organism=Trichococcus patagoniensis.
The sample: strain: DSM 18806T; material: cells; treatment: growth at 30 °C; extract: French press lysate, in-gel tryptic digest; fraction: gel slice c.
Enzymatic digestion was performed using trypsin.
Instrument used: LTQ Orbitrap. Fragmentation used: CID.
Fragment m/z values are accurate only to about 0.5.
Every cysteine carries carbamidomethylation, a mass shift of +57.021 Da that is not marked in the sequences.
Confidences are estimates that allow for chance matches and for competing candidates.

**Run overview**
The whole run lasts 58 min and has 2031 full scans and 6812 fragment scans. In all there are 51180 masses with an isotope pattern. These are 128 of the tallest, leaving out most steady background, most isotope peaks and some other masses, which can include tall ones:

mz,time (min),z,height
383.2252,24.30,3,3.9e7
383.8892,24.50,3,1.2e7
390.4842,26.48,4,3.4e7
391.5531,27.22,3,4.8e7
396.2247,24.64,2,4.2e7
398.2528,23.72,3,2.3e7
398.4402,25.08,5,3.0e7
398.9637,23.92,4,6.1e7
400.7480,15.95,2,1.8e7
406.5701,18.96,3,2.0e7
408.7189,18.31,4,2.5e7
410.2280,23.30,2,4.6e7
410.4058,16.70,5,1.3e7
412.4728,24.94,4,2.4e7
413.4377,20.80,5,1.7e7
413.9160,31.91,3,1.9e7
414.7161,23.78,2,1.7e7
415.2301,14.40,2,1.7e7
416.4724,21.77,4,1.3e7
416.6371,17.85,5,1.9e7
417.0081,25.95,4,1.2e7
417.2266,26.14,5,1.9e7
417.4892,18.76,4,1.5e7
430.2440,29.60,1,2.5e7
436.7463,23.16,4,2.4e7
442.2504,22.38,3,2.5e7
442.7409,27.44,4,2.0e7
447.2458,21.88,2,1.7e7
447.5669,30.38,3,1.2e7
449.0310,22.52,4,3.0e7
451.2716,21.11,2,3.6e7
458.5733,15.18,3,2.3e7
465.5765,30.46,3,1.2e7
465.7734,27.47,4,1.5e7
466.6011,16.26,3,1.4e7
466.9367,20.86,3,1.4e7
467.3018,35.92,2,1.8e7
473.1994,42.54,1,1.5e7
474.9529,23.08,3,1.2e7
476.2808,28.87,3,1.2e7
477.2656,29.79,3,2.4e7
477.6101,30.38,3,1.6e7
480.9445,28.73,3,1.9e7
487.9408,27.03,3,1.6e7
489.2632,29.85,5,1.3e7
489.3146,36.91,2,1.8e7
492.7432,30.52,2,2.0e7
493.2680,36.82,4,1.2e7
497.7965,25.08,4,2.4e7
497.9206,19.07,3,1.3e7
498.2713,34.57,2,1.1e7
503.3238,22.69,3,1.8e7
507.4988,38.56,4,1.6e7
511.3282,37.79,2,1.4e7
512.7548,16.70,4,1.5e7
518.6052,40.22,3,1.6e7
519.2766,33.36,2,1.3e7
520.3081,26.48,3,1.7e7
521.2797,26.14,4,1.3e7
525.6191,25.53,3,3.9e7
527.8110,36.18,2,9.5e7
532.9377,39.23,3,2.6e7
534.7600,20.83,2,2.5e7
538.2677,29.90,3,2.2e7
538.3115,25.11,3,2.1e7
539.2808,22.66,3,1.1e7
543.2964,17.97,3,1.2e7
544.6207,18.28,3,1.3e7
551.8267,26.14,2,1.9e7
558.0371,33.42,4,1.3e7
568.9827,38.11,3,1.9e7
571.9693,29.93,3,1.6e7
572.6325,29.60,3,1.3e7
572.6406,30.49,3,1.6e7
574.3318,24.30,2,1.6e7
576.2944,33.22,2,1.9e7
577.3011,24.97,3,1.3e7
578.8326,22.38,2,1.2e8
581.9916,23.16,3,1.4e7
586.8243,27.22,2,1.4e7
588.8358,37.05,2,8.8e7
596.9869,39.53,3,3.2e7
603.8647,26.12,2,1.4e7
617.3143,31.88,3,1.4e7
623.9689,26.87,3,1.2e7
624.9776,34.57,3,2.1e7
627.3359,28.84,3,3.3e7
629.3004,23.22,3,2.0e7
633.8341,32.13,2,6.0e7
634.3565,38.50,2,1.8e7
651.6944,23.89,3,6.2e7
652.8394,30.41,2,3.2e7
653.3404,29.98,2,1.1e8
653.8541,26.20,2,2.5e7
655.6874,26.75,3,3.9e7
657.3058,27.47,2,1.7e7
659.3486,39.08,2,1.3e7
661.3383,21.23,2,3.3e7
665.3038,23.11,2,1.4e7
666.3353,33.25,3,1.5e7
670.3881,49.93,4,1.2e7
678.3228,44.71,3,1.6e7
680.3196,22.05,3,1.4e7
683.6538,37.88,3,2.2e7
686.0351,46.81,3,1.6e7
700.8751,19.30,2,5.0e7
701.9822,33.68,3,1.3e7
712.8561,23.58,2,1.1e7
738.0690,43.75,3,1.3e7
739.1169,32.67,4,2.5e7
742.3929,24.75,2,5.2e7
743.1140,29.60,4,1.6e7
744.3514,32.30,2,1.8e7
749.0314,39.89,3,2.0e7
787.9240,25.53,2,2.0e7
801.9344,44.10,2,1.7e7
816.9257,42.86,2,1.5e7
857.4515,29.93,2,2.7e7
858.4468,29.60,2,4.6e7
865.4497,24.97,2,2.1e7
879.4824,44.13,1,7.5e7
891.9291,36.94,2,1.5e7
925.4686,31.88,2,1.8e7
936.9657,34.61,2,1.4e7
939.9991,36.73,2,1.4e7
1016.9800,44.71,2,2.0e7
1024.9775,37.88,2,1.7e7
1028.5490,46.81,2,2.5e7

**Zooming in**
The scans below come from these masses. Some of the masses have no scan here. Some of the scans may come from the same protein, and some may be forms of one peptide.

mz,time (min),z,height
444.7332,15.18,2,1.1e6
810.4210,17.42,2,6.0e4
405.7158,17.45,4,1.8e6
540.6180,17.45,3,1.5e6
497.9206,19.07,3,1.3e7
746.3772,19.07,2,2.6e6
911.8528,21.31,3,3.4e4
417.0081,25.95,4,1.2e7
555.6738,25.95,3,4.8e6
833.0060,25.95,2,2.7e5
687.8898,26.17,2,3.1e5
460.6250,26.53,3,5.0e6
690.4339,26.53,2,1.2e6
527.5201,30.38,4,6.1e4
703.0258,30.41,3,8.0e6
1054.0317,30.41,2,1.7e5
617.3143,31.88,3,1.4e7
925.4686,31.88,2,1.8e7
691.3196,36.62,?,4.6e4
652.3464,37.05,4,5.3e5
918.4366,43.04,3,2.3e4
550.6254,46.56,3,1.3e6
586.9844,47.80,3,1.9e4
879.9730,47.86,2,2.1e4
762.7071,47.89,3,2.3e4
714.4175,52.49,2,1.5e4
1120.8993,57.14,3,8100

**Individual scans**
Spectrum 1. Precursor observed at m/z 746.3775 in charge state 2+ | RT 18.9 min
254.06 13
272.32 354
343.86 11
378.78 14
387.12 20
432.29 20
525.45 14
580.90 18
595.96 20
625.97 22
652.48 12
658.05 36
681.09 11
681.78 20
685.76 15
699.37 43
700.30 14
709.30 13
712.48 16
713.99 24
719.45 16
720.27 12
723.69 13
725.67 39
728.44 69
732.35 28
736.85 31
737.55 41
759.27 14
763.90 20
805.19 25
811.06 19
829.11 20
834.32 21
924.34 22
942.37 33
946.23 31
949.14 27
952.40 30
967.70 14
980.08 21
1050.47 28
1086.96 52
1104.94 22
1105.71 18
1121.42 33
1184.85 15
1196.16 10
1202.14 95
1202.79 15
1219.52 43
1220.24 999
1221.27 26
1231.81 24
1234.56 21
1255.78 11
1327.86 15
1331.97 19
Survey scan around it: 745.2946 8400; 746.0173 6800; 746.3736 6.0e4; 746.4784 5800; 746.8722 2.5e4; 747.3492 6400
Peak assignments: 272.32 [y_2], 387.12 [y_3], 658.05 [b_6], 834.32 [y_7], 924.34 [b_9-H2O], 942.37 [b_9], 949.14 [y_8], 1050.47 [y_9], 1121.42 [y_10], 1202.14 [b_11-H2O], 1220.24 [b_11], 1221.27 [b_11 isotope], 1234.56 [y_11]
Peptide matches: {"EKLATDANVYDPR": "99%"}
Protein: Fructose-bisphosphate aldolase (C8U37_11733, A0A2T5IF45)

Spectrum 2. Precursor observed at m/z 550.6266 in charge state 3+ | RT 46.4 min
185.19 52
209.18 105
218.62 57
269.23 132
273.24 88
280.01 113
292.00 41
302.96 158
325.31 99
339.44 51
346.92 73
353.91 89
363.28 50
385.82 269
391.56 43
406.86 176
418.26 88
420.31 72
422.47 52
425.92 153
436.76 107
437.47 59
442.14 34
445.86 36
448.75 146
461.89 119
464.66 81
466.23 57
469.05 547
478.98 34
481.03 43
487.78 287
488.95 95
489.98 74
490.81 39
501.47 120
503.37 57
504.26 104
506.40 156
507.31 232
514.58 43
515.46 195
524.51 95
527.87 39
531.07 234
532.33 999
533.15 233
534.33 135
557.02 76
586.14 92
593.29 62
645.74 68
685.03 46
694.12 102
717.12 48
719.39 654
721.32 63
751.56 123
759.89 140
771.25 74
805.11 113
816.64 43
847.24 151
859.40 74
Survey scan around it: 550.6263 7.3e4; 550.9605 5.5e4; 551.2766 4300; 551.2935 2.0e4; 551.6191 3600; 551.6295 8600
Peak assignments: no ion series assigned
Peptide matches: no confident match

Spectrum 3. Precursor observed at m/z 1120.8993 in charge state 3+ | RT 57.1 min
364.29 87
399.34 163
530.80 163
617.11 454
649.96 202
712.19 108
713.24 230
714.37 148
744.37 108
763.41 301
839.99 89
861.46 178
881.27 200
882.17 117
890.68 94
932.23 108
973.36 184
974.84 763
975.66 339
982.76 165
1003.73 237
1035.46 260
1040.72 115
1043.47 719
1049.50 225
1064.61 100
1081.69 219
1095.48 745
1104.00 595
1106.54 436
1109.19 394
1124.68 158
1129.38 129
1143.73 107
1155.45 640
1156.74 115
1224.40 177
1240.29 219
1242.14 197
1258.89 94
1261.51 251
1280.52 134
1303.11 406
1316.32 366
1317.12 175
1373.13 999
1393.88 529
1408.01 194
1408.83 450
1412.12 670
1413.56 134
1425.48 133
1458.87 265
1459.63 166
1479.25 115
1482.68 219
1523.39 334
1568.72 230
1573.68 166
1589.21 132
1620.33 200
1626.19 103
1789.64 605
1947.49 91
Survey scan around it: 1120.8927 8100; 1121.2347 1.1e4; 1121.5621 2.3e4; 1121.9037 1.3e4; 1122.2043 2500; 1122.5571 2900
Peak assignments: 617.11 [b_6], 974.84 [y_18++], 1003.73 [y_19++], 1035.46 [y_9], 1049.50 [y_31+++], 1095.48 [y_21++], 1258.89 [y_25++], 1261.51 [b_26++], 1316.32 [y_26++], 1373.13 [y_27++], 1408.01 [y_28++], 1458.87 [y_29++], 1523.39 [y_30++], 1568.72 [y_14], 1573.68 [y_31++]
Peptide matches: {"LTTETAIDALAAALGSVHGPYSGEPVLGFDEMK": "90%"}
Protein: Fructose-bisphosphate aldolase (C8U37_11733, A0A2T5IF45)

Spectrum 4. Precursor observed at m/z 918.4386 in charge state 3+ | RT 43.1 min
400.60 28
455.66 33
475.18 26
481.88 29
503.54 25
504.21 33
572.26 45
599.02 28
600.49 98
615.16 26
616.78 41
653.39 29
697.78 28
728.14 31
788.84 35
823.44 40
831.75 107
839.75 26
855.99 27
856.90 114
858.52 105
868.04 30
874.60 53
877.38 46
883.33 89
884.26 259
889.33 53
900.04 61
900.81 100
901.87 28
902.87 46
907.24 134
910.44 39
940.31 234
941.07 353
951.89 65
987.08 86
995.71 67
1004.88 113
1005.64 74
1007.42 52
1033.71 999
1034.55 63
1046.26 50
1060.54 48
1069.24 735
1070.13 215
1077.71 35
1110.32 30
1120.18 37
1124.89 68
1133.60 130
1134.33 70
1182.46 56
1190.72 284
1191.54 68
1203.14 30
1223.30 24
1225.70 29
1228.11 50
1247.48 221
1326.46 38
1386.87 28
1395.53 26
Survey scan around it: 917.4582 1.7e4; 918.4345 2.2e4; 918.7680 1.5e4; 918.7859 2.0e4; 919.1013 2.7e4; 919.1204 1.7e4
Peak assignments: 600.49 [b_11++], 831.75 [y_21+++], 884.26 [y_14++], 910.44 [y_6], 940.31 [y_15++], 987.08 [b_18++], 1004.88 [y_16++], 1007.42 [y_7-H2O], 1033.71 [y_17++], 1069.24 [y_18++], 1133.60 [y_19++], 1190.72 [y_20++], 1225.70 [y_9], 1247.48 [y_21++], 1326.46 [y_10]
Peptide matches: {"LFLNEAGELPDEVTEADEERYWK": "99%"}
Protein: Putative membrane protein (C8U37_105135, A0A2T5IN40)

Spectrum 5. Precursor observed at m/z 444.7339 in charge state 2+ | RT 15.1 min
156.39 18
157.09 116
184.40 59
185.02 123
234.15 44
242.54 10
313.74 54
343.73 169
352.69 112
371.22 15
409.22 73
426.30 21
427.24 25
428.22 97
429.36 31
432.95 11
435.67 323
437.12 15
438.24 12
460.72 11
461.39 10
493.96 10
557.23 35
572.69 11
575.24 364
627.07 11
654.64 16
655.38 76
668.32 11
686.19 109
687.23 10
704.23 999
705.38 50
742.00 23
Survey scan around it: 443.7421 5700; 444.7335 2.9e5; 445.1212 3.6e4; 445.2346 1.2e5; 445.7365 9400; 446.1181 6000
Peak assignments: 157.09 [a_2], 185.02 [b_2], 234.15 [y_2], 343.73 [y_6-H2O++], 352.69 [y_6++], 409.22 [y_7++], 428.22 [y_4], 429.36 [y_4 isotope], 435.67 [precursor-H2O++], 557.23 [y_5-H2O], 575.24 [y_5], 655.38 [b_6], 686.19 [y_6-H2O], 704.23 [y_6], 705.38 [y_6 isotope]
Peptide matches: {"AIEFGHSK": "99%"}
Protein: Fructose-bisphosphate aldolase (C8U37_11733, A0A2T5IF45)

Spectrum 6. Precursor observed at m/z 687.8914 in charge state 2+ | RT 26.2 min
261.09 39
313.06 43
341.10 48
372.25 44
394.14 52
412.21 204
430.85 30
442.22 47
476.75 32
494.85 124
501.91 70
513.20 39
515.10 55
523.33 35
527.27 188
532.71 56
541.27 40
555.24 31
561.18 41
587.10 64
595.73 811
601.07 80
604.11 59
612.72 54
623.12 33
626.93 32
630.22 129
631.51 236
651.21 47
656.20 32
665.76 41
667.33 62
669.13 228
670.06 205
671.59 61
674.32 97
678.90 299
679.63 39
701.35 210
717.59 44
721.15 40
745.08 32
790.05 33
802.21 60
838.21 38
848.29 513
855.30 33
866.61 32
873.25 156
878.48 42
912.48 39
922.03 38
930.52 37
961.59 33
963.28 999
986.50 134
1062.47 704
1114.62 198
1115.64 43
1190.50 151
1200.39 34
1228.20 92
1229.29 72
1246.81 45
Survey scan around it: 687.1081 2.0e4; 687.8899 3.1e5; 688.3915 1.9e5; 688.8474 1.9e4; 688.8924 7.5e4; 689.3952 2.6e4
Peak assignments: no ion series assigned
Peptide matches: no peptide assigned

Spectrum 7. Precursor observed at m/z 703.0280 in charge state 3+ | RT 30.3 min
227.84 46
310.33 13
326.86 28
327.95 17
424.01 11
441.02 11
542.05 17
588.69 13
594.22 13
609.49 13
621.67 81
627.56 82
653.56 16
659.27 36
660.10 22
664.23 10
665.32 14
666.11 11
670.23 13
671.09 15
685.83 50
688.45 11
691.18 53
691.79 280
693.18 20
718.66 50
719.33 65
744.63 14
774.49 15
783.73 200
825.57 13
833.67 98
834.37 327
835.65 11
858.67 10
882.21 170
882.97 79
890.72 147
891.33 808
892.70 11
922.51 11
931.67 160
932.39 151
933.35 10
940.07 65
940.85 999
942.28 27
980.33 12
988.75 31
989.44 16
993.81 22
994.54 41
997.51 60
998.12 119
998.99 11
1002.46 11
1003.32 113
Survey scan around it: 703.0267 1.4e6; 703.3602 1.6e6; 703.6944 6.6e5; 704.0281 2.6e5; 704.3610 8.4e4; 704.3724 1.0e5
Peak assignments: 621.67 [y_16-H2O+++ or y_16-NH3+++], 627.56 [y_16+++], 719.33 [y_12++], 783.73 [y_13++], 834.37 [y_14++], 882.21 [y_15-H2O++], 891.33 [y_15++], 931.67 [y_16-H2O++], 940.85 [y_16++], 942.28 [b_8-NH3], 997.51 [y_17++]
Peptide matches: {"INVNTECQQVFTAAVREK": "90%"}
Protein: Fructose-bisphosphate aldolase (C8U37_11733, A0A2T5IF45)

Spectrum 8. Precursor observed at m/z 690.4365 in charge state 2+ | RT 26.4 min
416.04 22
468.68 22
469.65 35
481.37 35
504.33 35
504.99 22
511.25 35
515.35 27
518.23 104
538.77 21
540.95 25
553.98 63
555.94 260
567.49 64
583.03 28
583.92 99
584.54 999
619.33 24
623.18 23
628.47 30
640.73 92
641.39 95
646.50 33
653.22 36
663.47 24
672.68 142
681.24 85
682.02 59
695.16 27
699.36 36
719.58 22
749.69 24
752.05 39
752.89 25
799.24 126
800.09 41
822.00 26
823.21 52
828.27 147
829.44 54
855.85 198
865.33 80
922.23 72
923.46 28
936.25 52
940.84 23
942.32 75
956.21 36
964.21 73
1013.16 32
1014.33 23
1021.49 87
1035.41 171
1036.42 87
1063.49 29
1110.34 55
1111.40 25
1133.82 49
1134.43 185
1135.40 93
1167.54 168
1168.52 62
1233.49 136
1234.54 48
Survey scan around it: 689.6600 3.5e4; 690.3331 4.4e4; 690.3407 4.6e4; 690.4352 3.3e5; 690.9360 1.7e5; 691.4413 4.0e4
Peak assignments: 416.04 [y_4], 518.23 [b_11++], 555.94 [y_11++], 584.54 [y_12++], 640.73 [y_13++], 653.22 [a_7], 699.36 [y_7], 828.27 [y_8], 829.44 [y_8 isotope], 865.33 [b_9], 1035.41 [b_11], 1036.42 [b_11 isotope], 1134.43 [b_12], 1135.40 [b_12 isotope], 1167.54 [y_12], 1168.52 [y_12 isotope], 1233.49 [b_13], 1234.54 [b_13 isotope]
Peptide matches: {"VIGPGKEAIVAVVK": "99%"}
Protein: Fructose-bisphosphate aldolase (C8U37_11733, A0A2T5IF45)

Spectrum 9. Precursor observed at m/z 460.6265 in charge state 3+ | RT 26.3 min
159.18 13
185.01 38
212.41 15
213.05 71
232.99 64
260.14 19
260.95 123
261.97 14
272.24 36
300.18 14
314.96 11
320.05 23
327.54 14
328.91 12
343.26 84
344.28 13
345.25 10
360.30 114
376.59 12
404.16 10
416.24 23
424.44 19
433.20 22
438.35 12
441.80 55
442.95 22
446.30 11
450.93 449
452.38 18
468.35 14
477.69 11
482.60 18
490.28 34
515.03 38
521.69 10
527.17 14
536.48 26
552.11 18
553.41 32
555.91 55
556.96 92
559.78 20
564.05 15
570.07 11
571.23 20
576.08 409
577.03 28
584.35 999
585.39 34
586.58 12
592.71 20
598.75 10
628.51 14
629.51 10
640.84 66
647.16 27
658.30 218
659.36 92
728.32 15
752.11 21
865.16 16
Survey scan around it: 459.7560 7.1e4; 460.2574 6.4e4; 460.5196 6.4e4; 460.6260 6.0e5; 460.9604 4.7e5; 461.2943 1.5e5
The same neutral mass as scan 8, at another charge and at about the same time. The peaks in common include scan 8's y_4, y_11++, y_12++ and y_13++.
Peak assignments: 185.01 [a_2], 213.05 [b_2], 416.24 [y_4], 433.20 [b_9++], 555.91 [y_11++], 584.35 [y_12++], 640.84 [y_13++]
Peptide matches: {"VIGPGKEAIVAVVK": "99%"}
Protein: Fructose-bisphosphate aldolase (C8U37_11733, A0A2T5IF45)

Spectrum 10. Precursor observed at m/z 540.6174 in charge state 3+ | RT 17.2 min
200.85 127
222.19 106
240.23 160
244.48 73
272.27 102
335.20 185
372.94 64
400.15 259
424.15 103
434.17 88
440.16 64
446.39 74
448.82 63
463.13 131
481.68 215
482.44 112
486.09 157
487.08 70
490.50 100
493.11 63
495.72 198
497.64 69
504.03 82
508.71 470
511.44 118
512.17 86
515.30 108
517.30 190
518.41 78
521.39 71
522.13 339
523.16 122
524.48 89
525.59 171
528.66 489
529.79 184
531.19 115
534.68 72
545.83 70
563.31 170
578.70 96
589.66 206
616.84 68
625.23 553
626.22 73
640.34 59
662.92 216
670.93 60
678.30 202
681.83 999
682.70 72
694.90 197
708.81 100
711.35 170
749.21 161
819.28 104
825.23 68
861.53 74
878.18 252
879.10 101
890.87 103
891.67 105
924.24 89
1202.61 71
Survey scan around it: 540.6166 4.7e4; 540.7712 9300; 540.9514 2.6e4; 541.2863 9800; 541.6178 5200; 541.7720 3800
Peak assignments: 200.85 [y_3++], 240.23 [b_2-H2O], 272.27 [b_5++], 400.15 [y_3], 446.39 [y_7++], 481.68 [y_8++], 497.64 [y_13+++], 515.30 [y_4], 534.68 [precursor-H2O+++], 589.66 [y_10++], 625.23 [y_11++], 640.34 [b_6-H2O], 678.30 [y_5], 681.83 [y_12++], 711.35 [b_7-H2O], 1202.61 [b_11-H2O]
Peptide matches: {"EKLATDANVYDPRK": "99%"}
Protein: Fructose-bisphosphate aldolase (C8U37_11733, A0A2T5IF45)

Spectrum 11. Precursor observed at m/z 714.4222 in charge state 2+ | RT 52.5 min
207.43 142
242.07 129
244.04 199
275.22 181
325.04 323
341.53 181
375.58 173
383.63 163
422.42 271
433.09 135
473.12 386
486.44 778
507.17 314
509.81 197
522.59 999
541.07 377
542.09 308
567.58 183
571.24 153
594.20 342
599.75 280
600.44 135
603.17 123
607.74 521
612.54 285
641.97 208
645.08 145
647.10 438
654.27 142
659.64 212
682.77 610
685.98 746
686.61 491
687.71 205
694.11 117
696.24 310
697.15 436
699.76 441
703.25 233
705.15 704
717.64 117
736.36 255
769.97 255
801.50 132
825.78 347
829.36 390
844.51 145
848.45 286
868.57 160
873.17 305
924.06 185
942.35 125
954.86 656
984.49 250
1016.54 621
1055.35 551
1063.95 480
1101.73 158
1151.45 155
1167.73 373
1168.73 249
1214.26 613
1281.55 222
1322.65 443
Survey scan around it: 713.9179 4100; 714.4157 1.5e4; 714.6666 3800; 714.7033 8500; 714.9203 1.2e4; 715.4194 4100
Peak assignments: 242.07 [y_2-H2O], 325.04 [b_3-H2O], 486.44 [y_4], 571.24 [b_5-NH3], 607.74 [y_10++], 705.15 [precursor-H2O++], 829.36 [b_7], 942.35 [b_8], 954.86 [y_8], 1055.35 [b_9], 1151.45 [b_10-NH3], 1281.55 [b_11]
Peptide matches: {"NVEMNQLILLLK": "85%", "anything else": "15%"}
Protein: Thiamine kinase-like enzyme (C8U37_10142, A0A2T5IQX0)

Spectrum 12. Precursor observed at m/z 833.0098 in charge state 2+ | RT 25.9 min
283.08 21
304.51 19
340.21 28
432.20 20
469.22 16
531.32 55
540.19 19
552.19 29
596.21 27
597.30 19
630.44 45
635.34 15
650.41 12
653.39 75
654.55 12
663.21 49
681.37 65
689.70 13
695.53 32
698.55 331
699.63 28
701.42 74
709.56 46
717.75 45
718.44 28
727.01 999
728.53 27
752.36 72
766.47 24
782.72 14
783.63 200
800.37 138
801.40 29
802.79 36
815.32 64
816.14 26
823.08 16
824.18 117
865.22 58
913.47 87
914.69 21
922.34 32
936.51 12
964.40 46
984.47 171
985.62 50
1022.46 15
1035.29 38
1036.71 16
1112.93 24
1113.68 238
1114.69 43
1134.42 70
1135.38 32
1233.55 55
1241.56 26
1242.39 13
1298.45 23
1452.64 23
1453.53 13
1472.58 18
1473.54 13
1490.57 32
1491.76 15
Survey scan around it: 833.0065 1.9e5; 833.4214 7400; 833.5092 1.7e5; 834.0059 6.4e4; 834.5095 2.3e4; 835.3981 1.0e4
Relative to scan 8, this peptide measures about 285.15 Da heavier. Recurring here: scan 8's b_9, b_12 and b_13. Shifted by that mass, divided by the ion's charge: scan 8's y_4 to 701.42 (y_6 here), y_7 to 984.47 (y_9 here), y_8 to 1113.68 (y_10 here), y_11++ to 698.55 (y_13++ here), y_12 to 1452.64 (y_14 here).
Peak assignments: 432.20 [y_3], 531.32 [y_4], 552.19 [b_6], 630.44 [y_5], 653.39 [a_7], 663.21 [b_7-H2O], 681.37 [b_7], 698.55 [y_13++], 701.42 [y_6], 727.01 [y_14++], 752.36 [b_8], 783.63 [y_15++], 800.37 [y_7], 801.40 [y_7 isotope], 824.18 [precursor-H2O++], 865.22 [b_9], 913.47 [y_8], 964.40 [b_10], 984.47 [y_9], 985.62 [y_9 isotope], 1113.68 [y_10], 1114.69 [y_10 isotope], 1134.42 [b_12], 1135.38 [b_12 isotope], 1233.55 [b_13], 1241.56 [y_11], 1242.39 [y_11 isotope], 1452.64 [y_14], 1453.53 [y_14 isotope]
Peptide matches: {"VIGPGKEAIVAVVKER": "99%"}
Protein: Fructose-bisphosphate aldolase (C8U37_11733, A0A2T5IF45)

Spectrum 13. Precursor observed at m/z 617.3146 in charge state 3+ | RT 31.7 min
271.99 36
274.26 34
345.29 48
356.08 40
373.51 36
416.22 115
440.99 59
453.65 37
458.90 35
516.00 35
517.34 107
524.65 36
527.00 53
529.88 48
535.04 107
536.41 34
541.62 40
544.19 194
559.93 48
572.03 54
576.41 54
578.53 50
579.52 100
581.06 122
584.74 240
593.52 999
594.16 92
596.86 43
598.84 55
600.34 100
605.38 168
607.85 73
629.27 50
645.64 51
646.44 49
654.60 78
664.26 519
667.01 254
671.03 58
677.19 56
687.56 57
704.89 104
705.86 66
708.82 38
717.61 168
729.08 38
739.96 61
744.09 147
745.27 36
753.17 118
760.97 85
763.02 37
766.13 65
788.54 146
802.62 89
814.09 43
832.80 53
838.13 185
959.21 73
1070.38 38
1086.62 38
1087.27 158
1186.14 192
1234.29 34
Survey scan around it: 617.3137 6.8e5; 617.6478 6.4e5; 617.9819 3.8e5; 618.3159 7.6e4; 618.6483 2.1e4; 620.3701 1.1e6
Peak assignments: 274.26 [y_2], 345.29 [y_3], 416.22 [y_4], 517.34 [y_5], 544.19 [b_9++], 584.74 [b_10-H2O++], 593.52 [b_10++], 664.26 [y_6], 667.01 [b_11++], 717.61 [b_12++], 753.17 [b_13++ or y_13-H2O++], 788.54 [b_14++], 838.13 [b_15++], 959.21 [b_8], 1087.27 [b_9]
Peptide matches: {"INVNTECQQVFTAAVR": "99%"}
Protein: Fructose-bisphosphate aldolase (C8U37_11733, A0A2T5IF45)

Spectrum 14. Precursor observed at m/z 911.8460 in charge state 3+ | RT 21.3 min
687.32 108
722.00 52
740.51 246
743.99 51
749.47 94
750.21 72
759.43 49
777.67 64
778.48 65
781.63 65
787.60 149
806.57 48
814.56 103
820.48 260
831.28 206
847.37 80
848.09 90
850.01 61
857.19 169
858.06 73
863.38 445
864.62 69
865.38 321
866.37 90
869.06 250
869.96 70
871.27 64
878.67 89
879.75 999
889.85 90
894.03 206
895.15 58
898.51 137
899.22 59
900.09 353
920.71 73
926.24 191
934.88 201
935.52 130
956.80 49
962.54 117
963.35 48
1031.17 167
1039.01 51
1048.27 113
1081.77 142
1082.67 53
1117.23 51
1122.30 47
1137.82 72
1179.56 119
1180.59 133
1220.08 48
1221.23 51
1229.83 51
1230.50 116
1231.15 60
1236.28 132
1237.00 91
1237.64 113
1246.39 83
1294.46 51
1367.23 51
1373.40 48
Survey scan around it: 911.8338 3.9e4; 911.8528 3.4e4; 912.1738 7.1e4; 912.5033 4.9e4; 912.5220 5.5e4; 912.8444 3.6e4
Peak assignments: 687.32 [y_13++], 740.51 [b_13-H2O++], 743.99 [y_14++], 749.47 [b_13++], 787.60 [b_22+++], 806.57 [b_15++], 820.48 [b_23+++], 831.28 [y_23+++], 847.37 [y_7-H2O], 863.38 [b_24+++], 865.38 [y_7], 866.37 [y_7 isotope], 869.06 [y_24+++], 878.67 [b_17++], 898.51 [y_17++], 934.88 [b_18++], 962.54 [y_18++], 1031.17 [y_19++], 1048.27 [b_20++], 1081.77 [y_20++], 1179.56 [y_11], 1180.59 [b_22++], 1230.50 [b_11-NH3 or b_23++], 1246.39 [y_23++]
Peptide matches: {"EISELTHKPLVLHGGSGIPEHQVKK": "99%"}
Protein: Fructose-bisphosphate aldolase (C8U37_11733, A0A2T5IF45)

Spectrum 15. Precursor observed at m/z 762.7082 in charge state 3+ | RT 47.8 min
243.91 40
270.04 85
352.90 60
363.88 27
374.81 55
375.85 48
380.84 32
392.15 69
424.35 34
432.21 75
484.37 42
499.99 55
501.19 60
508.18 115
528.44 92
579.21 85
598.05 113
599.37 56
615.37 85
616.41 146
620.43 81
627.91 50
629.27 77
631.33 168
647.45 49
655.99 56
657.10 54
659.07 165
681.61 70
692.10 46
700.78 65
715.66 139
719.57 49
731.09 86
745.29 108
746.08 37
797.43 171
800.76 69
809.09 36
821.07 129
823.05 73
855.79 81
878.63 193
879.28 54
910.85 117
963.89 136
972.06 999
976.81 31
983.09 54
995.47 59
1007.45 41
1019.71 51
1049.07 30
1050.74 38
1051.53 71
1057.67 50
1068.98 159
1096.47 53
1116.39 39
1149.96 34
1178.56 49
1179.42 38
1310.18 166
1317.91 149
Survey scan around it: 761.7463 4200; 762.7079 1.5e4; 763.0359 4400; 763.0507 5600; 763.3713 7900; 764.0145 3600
Peak assignments: 432.21 [y_3], 598.05 [b_9++], 655.99 [b_10++], 659.07 [y_11++], 715.66 [y_12++], 797.43 [y_13++], 878.63 [y_7], 972.06 [y_15++], 983.09 [b_16-H2O++], 1178.56 [b_9-NH3], 1179.42 [b_9-NH3 isotope]
Peptide matches: {"WGVWYYNPEDPSIFVEKR selected as M+1": "75%", "anything else": "25%"}
Protein: Putative membrane protein (C8U37_105135, A0A2T5IN40), if the peptide is right

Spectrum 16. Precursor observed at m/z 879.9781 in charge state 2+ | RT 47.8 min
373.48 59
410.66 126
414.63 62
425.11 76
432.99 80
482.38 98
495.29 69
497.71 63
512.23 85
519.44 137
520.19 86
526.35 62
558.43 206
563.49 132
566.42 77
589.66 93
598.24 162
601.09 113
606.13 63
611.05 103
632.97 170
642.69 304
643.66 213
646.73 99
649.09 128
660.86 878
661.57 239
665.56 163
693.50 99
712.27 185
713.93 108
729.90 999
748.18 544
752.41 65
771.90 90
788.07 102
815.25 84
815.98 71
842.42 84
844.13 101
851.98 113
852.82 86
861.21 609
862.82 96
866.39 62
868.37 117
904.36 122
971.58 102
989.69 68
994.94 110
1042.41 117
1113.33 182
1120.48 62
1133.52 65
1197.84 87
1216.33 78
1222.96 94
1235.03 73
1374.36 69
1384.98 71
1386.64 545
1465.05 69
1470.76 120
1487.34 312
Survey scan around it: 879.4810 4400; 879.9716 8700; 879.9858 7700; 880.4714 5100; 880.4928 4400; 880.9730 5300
Peak assignments: 526.35 [y_5-NH3], 788.07 [b_8], 971.58 [y_9], 1042.41 [y_10], 1113.33 [y_11], 1216.33 [b_12], 1386.64 [b_14], 1470.76 [y_14], 1487.34 [b_15]
Peptide matches: {"NSSPFLAALSVEGITPR": "90%"}
Protein: Thiamine kinase-like enzyme (C8U37_10142, A0A2T5IQX0)

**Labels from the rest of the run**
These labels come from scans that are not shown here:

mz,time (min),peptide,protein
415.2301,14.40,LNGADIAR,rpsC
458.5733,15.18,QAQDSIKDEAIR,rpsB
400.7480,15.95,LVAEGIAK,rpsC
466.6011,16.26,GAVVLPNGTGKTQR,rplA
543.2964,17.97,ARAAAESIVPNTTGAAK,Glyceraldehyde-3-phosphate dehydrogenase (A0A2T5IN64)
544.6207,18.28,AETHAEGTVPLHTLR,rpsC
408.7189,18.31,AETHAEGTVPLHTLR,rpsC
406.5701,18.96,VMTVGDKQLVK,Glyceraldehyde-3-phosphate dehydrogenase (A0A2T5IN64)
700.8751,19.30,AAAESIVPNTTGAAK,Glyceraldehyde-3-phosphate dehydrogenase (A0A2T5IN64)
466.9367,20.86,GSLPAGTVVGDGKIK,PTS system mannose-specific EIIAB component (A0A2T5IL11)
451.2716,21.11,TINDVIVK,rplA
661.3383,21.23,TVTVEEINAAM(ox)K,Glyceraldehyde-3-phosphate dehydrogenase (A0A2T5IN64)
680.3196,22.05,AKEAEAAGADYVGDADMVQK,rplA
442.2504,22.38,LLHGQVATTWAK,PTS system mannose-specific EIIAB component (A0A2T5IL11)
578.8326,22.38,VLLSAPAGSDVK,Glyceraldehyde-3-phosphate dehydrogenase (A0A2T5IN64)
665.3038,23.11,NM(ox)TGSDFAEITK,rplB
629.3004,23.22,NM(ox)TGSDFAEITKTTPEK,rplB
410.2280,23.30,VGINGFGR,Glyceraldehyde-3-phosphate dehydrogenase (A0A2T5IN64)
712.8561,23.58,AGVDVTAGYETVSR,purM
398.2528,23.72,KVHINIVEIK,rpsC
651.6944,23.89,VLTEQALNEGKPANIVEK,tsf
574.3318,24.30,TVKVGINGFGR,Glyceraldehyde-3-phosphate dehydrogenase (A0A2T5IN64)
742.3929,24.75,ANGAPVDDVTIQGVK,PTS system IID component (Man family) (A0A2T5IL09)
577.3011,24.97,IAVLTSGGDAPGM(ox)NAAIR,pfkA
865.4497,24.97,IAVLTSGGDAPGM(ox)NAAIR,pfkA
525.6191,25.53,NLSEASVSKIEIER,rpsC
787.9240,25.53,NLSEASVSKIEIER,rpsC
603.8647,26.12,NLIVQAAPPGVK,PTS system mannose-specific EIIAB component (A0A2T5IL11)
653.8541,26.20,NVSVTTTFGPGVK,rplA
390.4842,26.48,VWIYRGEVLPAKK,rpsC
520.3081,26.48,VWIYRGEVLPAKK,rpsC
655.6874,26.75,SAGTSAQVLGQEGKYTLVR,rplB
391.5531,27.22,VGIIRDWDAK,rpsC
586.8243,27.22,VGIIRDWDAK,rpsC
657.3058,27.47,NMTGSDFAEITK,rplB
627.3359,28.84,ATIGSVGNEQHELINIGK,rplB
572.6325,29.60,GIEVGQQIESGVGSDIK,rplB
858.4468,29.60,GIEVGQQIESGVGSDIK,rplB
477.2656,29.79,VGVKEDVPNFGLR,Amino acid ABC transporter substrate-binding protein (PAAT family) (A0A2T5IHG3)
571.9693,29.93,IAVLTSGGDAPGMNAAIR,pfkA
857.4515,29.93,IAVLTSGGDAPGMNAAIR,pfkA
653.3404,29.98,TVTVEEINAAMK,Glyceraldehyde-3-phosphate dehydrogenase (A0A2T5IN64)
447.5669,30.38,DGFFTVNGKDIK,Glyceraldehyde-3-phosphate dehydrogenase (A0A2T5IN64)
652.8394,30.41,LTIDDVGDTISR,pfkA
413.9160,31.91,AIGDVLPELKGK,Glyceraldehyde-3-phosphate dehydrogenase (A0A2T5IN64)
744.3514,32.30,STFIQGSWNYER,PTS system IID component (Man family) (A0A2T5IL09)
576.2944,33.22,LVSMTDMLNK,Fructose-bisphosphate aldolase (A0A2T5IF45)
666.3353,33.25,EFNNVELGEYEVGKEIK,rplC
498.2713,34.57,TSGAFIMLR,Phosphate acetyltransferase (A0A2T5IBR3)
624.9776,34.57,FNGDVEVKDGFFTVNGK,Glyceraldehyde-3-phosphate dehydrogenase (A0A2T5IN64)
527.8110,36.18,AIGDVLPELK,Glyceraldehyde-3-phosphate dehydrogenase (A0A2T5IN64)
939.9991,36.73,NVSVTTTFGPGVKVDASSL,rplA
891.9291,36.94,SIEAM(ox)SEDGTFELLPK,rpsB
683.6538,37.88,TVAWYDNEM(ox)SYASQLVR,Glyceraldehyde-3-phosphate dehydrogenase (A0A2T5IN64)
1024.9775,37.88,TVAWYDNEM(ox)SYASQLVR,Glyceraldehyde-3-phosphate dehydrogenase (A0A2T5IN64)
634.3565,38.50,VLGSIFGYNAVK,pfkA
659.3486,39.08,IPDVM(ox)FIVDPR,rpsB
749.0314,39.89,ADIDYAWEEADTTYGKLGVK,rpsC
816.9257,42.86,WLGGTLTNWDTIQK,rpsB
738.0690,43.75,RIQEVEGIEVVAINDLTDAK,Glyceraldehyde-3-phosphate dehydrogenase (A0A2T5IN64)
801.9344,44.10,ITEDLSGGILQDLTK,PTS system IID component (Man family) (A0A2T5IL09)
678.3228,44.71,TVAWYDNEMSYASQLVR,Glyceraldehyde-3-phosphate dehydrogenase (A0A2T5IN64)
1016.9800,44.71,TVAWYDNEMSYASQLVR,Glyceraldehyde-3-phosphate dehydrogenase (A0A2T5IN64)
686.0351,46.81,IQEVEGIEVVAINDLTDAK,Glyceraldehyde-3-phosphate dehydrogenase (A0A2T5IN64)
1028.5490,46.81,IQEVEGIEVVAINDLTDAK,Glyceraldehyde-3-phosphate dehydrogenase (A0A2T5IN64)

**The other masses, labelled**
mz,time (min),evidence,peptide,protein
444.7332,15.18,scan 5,AIEFGHSK,Fructose-bisphosphate aldolase (A0A2T5IF45)
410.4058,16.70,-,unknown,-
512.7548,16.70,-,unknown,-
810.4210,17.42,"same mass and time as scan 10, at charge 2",EKLATDANVYDPRK,Fructose-bisphosphate aldolase (A0A2T5IF45)
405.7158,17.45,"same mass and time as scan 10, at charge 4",EKLATDANVYDPRK,Fructose-bisphosphate aldolase (A0A2T5IF45)
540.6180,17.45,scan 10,EKLATDANVYDPRK,Fructose-bisphosphate aldolase (A0A2T5IF45)
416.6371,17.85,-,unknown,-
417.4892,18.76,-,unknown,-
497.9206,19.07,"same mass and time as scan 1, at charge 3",EKLATDANVYDPR,Fructose-bisphosphate aldolase (A0A2T5IF45)
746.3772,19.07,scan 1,EKLATDANVYDPR,Fructose-bisphosphate aldolase (A0A2T5IF45)
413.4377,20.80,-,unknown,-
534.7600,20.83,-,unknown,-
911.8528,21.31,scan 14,EISELTHKPLVLHGGSGIPEHQVKK,Fructose-bisphosphate aldolase (A0A2T5IF45)
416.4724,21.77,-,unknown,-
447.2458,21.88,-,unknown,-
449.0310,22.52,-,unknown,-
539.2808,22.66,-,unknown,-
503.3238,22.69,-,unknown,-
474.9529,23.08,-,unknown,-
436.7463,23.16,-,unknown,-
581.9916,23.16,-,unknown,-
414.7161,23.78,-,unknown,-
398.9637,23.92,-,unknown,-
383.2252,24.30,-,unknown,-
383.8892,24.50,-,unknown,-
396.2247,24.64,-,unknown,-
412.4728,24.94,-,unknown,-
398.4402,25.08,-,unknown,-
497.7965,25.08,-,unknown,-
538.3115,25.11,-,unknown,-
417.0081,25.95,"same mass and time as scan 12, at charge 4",VIGPGKEAIVAVVKER,Fructose-bisphosphate aldolase (A0A2T5IF45)
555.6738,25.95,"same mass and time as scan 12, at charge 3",VIGPGKEAIVAVVKER,Fructose-bisphosphate aldolase (A0A2T5IF45)
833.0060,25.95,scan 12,VIGPGKEAIVAVVKER,Fructose-bisphosphate aldolase (A0A2T5IF45)
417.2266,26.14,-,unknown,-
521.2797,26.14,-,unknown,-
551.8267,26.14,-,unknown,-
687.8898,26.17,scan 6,unknown,-
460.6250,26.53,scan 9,VIGPGKEAIVAVVK,Fructose-bisphosphate aldolase (A0A2T5IF45)
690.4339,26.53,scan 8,VIGPGKEAIVAVVK,Fructose-bisphosphate aldolase (A0A2T5IF45)
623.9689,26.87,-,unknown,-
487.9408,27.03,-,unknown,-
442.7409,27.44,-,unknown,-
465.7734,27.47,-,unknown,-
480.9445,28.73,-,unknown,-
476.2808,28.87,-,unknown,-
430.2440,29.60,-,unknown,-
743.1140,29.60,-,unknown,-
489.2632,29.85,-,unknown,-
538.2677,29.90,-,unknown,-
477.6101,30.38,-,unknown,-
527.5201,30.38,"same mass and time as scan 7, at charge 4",INVNTECQQVFTAAVREK,Fructose-bisphosphate aldolase (A0A2T5IF45)
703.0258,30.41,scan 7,INVNTECQQVFTAAVREK,Fructose-bisphosphate aldolase (A0A2T5IF45)
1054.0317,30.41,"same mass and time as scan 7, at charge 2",INVNTECQQVFTAAVREK,Fructose-bisphosphate aldolase (A0A2T5IF45)
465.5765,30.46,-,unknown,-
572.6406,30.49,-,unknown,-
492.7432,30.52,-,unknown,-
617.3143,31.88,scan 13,INVNTECQQVFTAAVR,Fructose-bisphosphate aldolase (A0A2T5IF45)
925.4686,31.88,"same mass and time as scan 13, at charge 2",INVNTECQQVFTAAVR,Fructose-bisphosphate aldolase (A0A2T5IF45)
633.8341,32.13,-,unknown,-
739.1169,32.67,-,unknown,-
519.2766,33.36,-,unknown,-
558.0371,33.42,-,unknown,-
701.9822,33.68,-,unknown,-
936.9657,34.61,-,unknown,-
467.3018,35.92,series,"likely an ethoxylated polymer, one of a series with steps of C2H4O",-
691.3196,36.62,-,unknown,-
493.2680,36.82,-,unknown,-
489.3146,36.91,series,"likely an ethoxylated polymer, one of a series with steps of C2H4O",-
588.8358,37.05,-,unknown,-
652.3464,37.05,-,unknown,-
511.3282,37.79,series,"likely an ethoxylated polymer, one of a series with steps of C2H4O",-
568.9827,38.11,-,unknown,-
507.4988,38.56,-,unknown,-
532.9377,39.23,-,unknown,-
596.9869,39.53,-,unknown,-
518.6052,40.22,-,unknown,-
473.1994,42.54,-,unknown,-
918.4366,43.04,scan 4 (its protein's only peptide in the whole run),LFLNEAGELPDEVTEADEERYWK,Putative membrane protein (A0A2T5IN40) (rests on one peptide)
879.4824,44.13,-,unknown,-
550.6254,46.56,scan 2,unknown,-
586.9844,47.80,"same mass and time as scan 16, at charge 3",NSSPFLAALSVEGITPR,Thiamine kinase-like enzyme (A0A2T5IQX0)
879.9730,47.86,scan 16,NSSPFLAALSVEGITPR,Thiamine kinase-like enzyme (A0A2T5IQX0)
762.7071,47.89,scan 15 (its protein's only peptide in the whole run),WGVWYYNPEDPSIFVEKR selected as M+1 (uncertain),"Putative membrane protein (A0A2T5IN40), if the peptide is right (rests on one peptide)"
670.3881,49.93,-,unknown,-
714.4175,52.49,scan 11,NVEMNQLILLLK,Thiamine kinase-like enzyme (A0A2T5IQX0)
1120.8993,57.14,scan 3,LTTETAIDALAAALGSVHGPYSGEPVLGFDEMK,Fructose-bisphosphate aldolase (A0A2T5IF45)

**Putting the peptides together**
- Scans 1, 3, 5, 7, 8, 9, 10, 12, 13 and 14: 9 peptides of Fructose-bisphosphate aldolase (C8U37_11733, A0A2T5IF45). These scans cover residues 164-275 of its 285 residues.
- Scans 11 and 16: 2 peptides of Thiamine kinase-like enzyme (C8U37_10142, A0A2T5IQX0). These scans cover residues 36-52 and 243-254 of its 265 residues.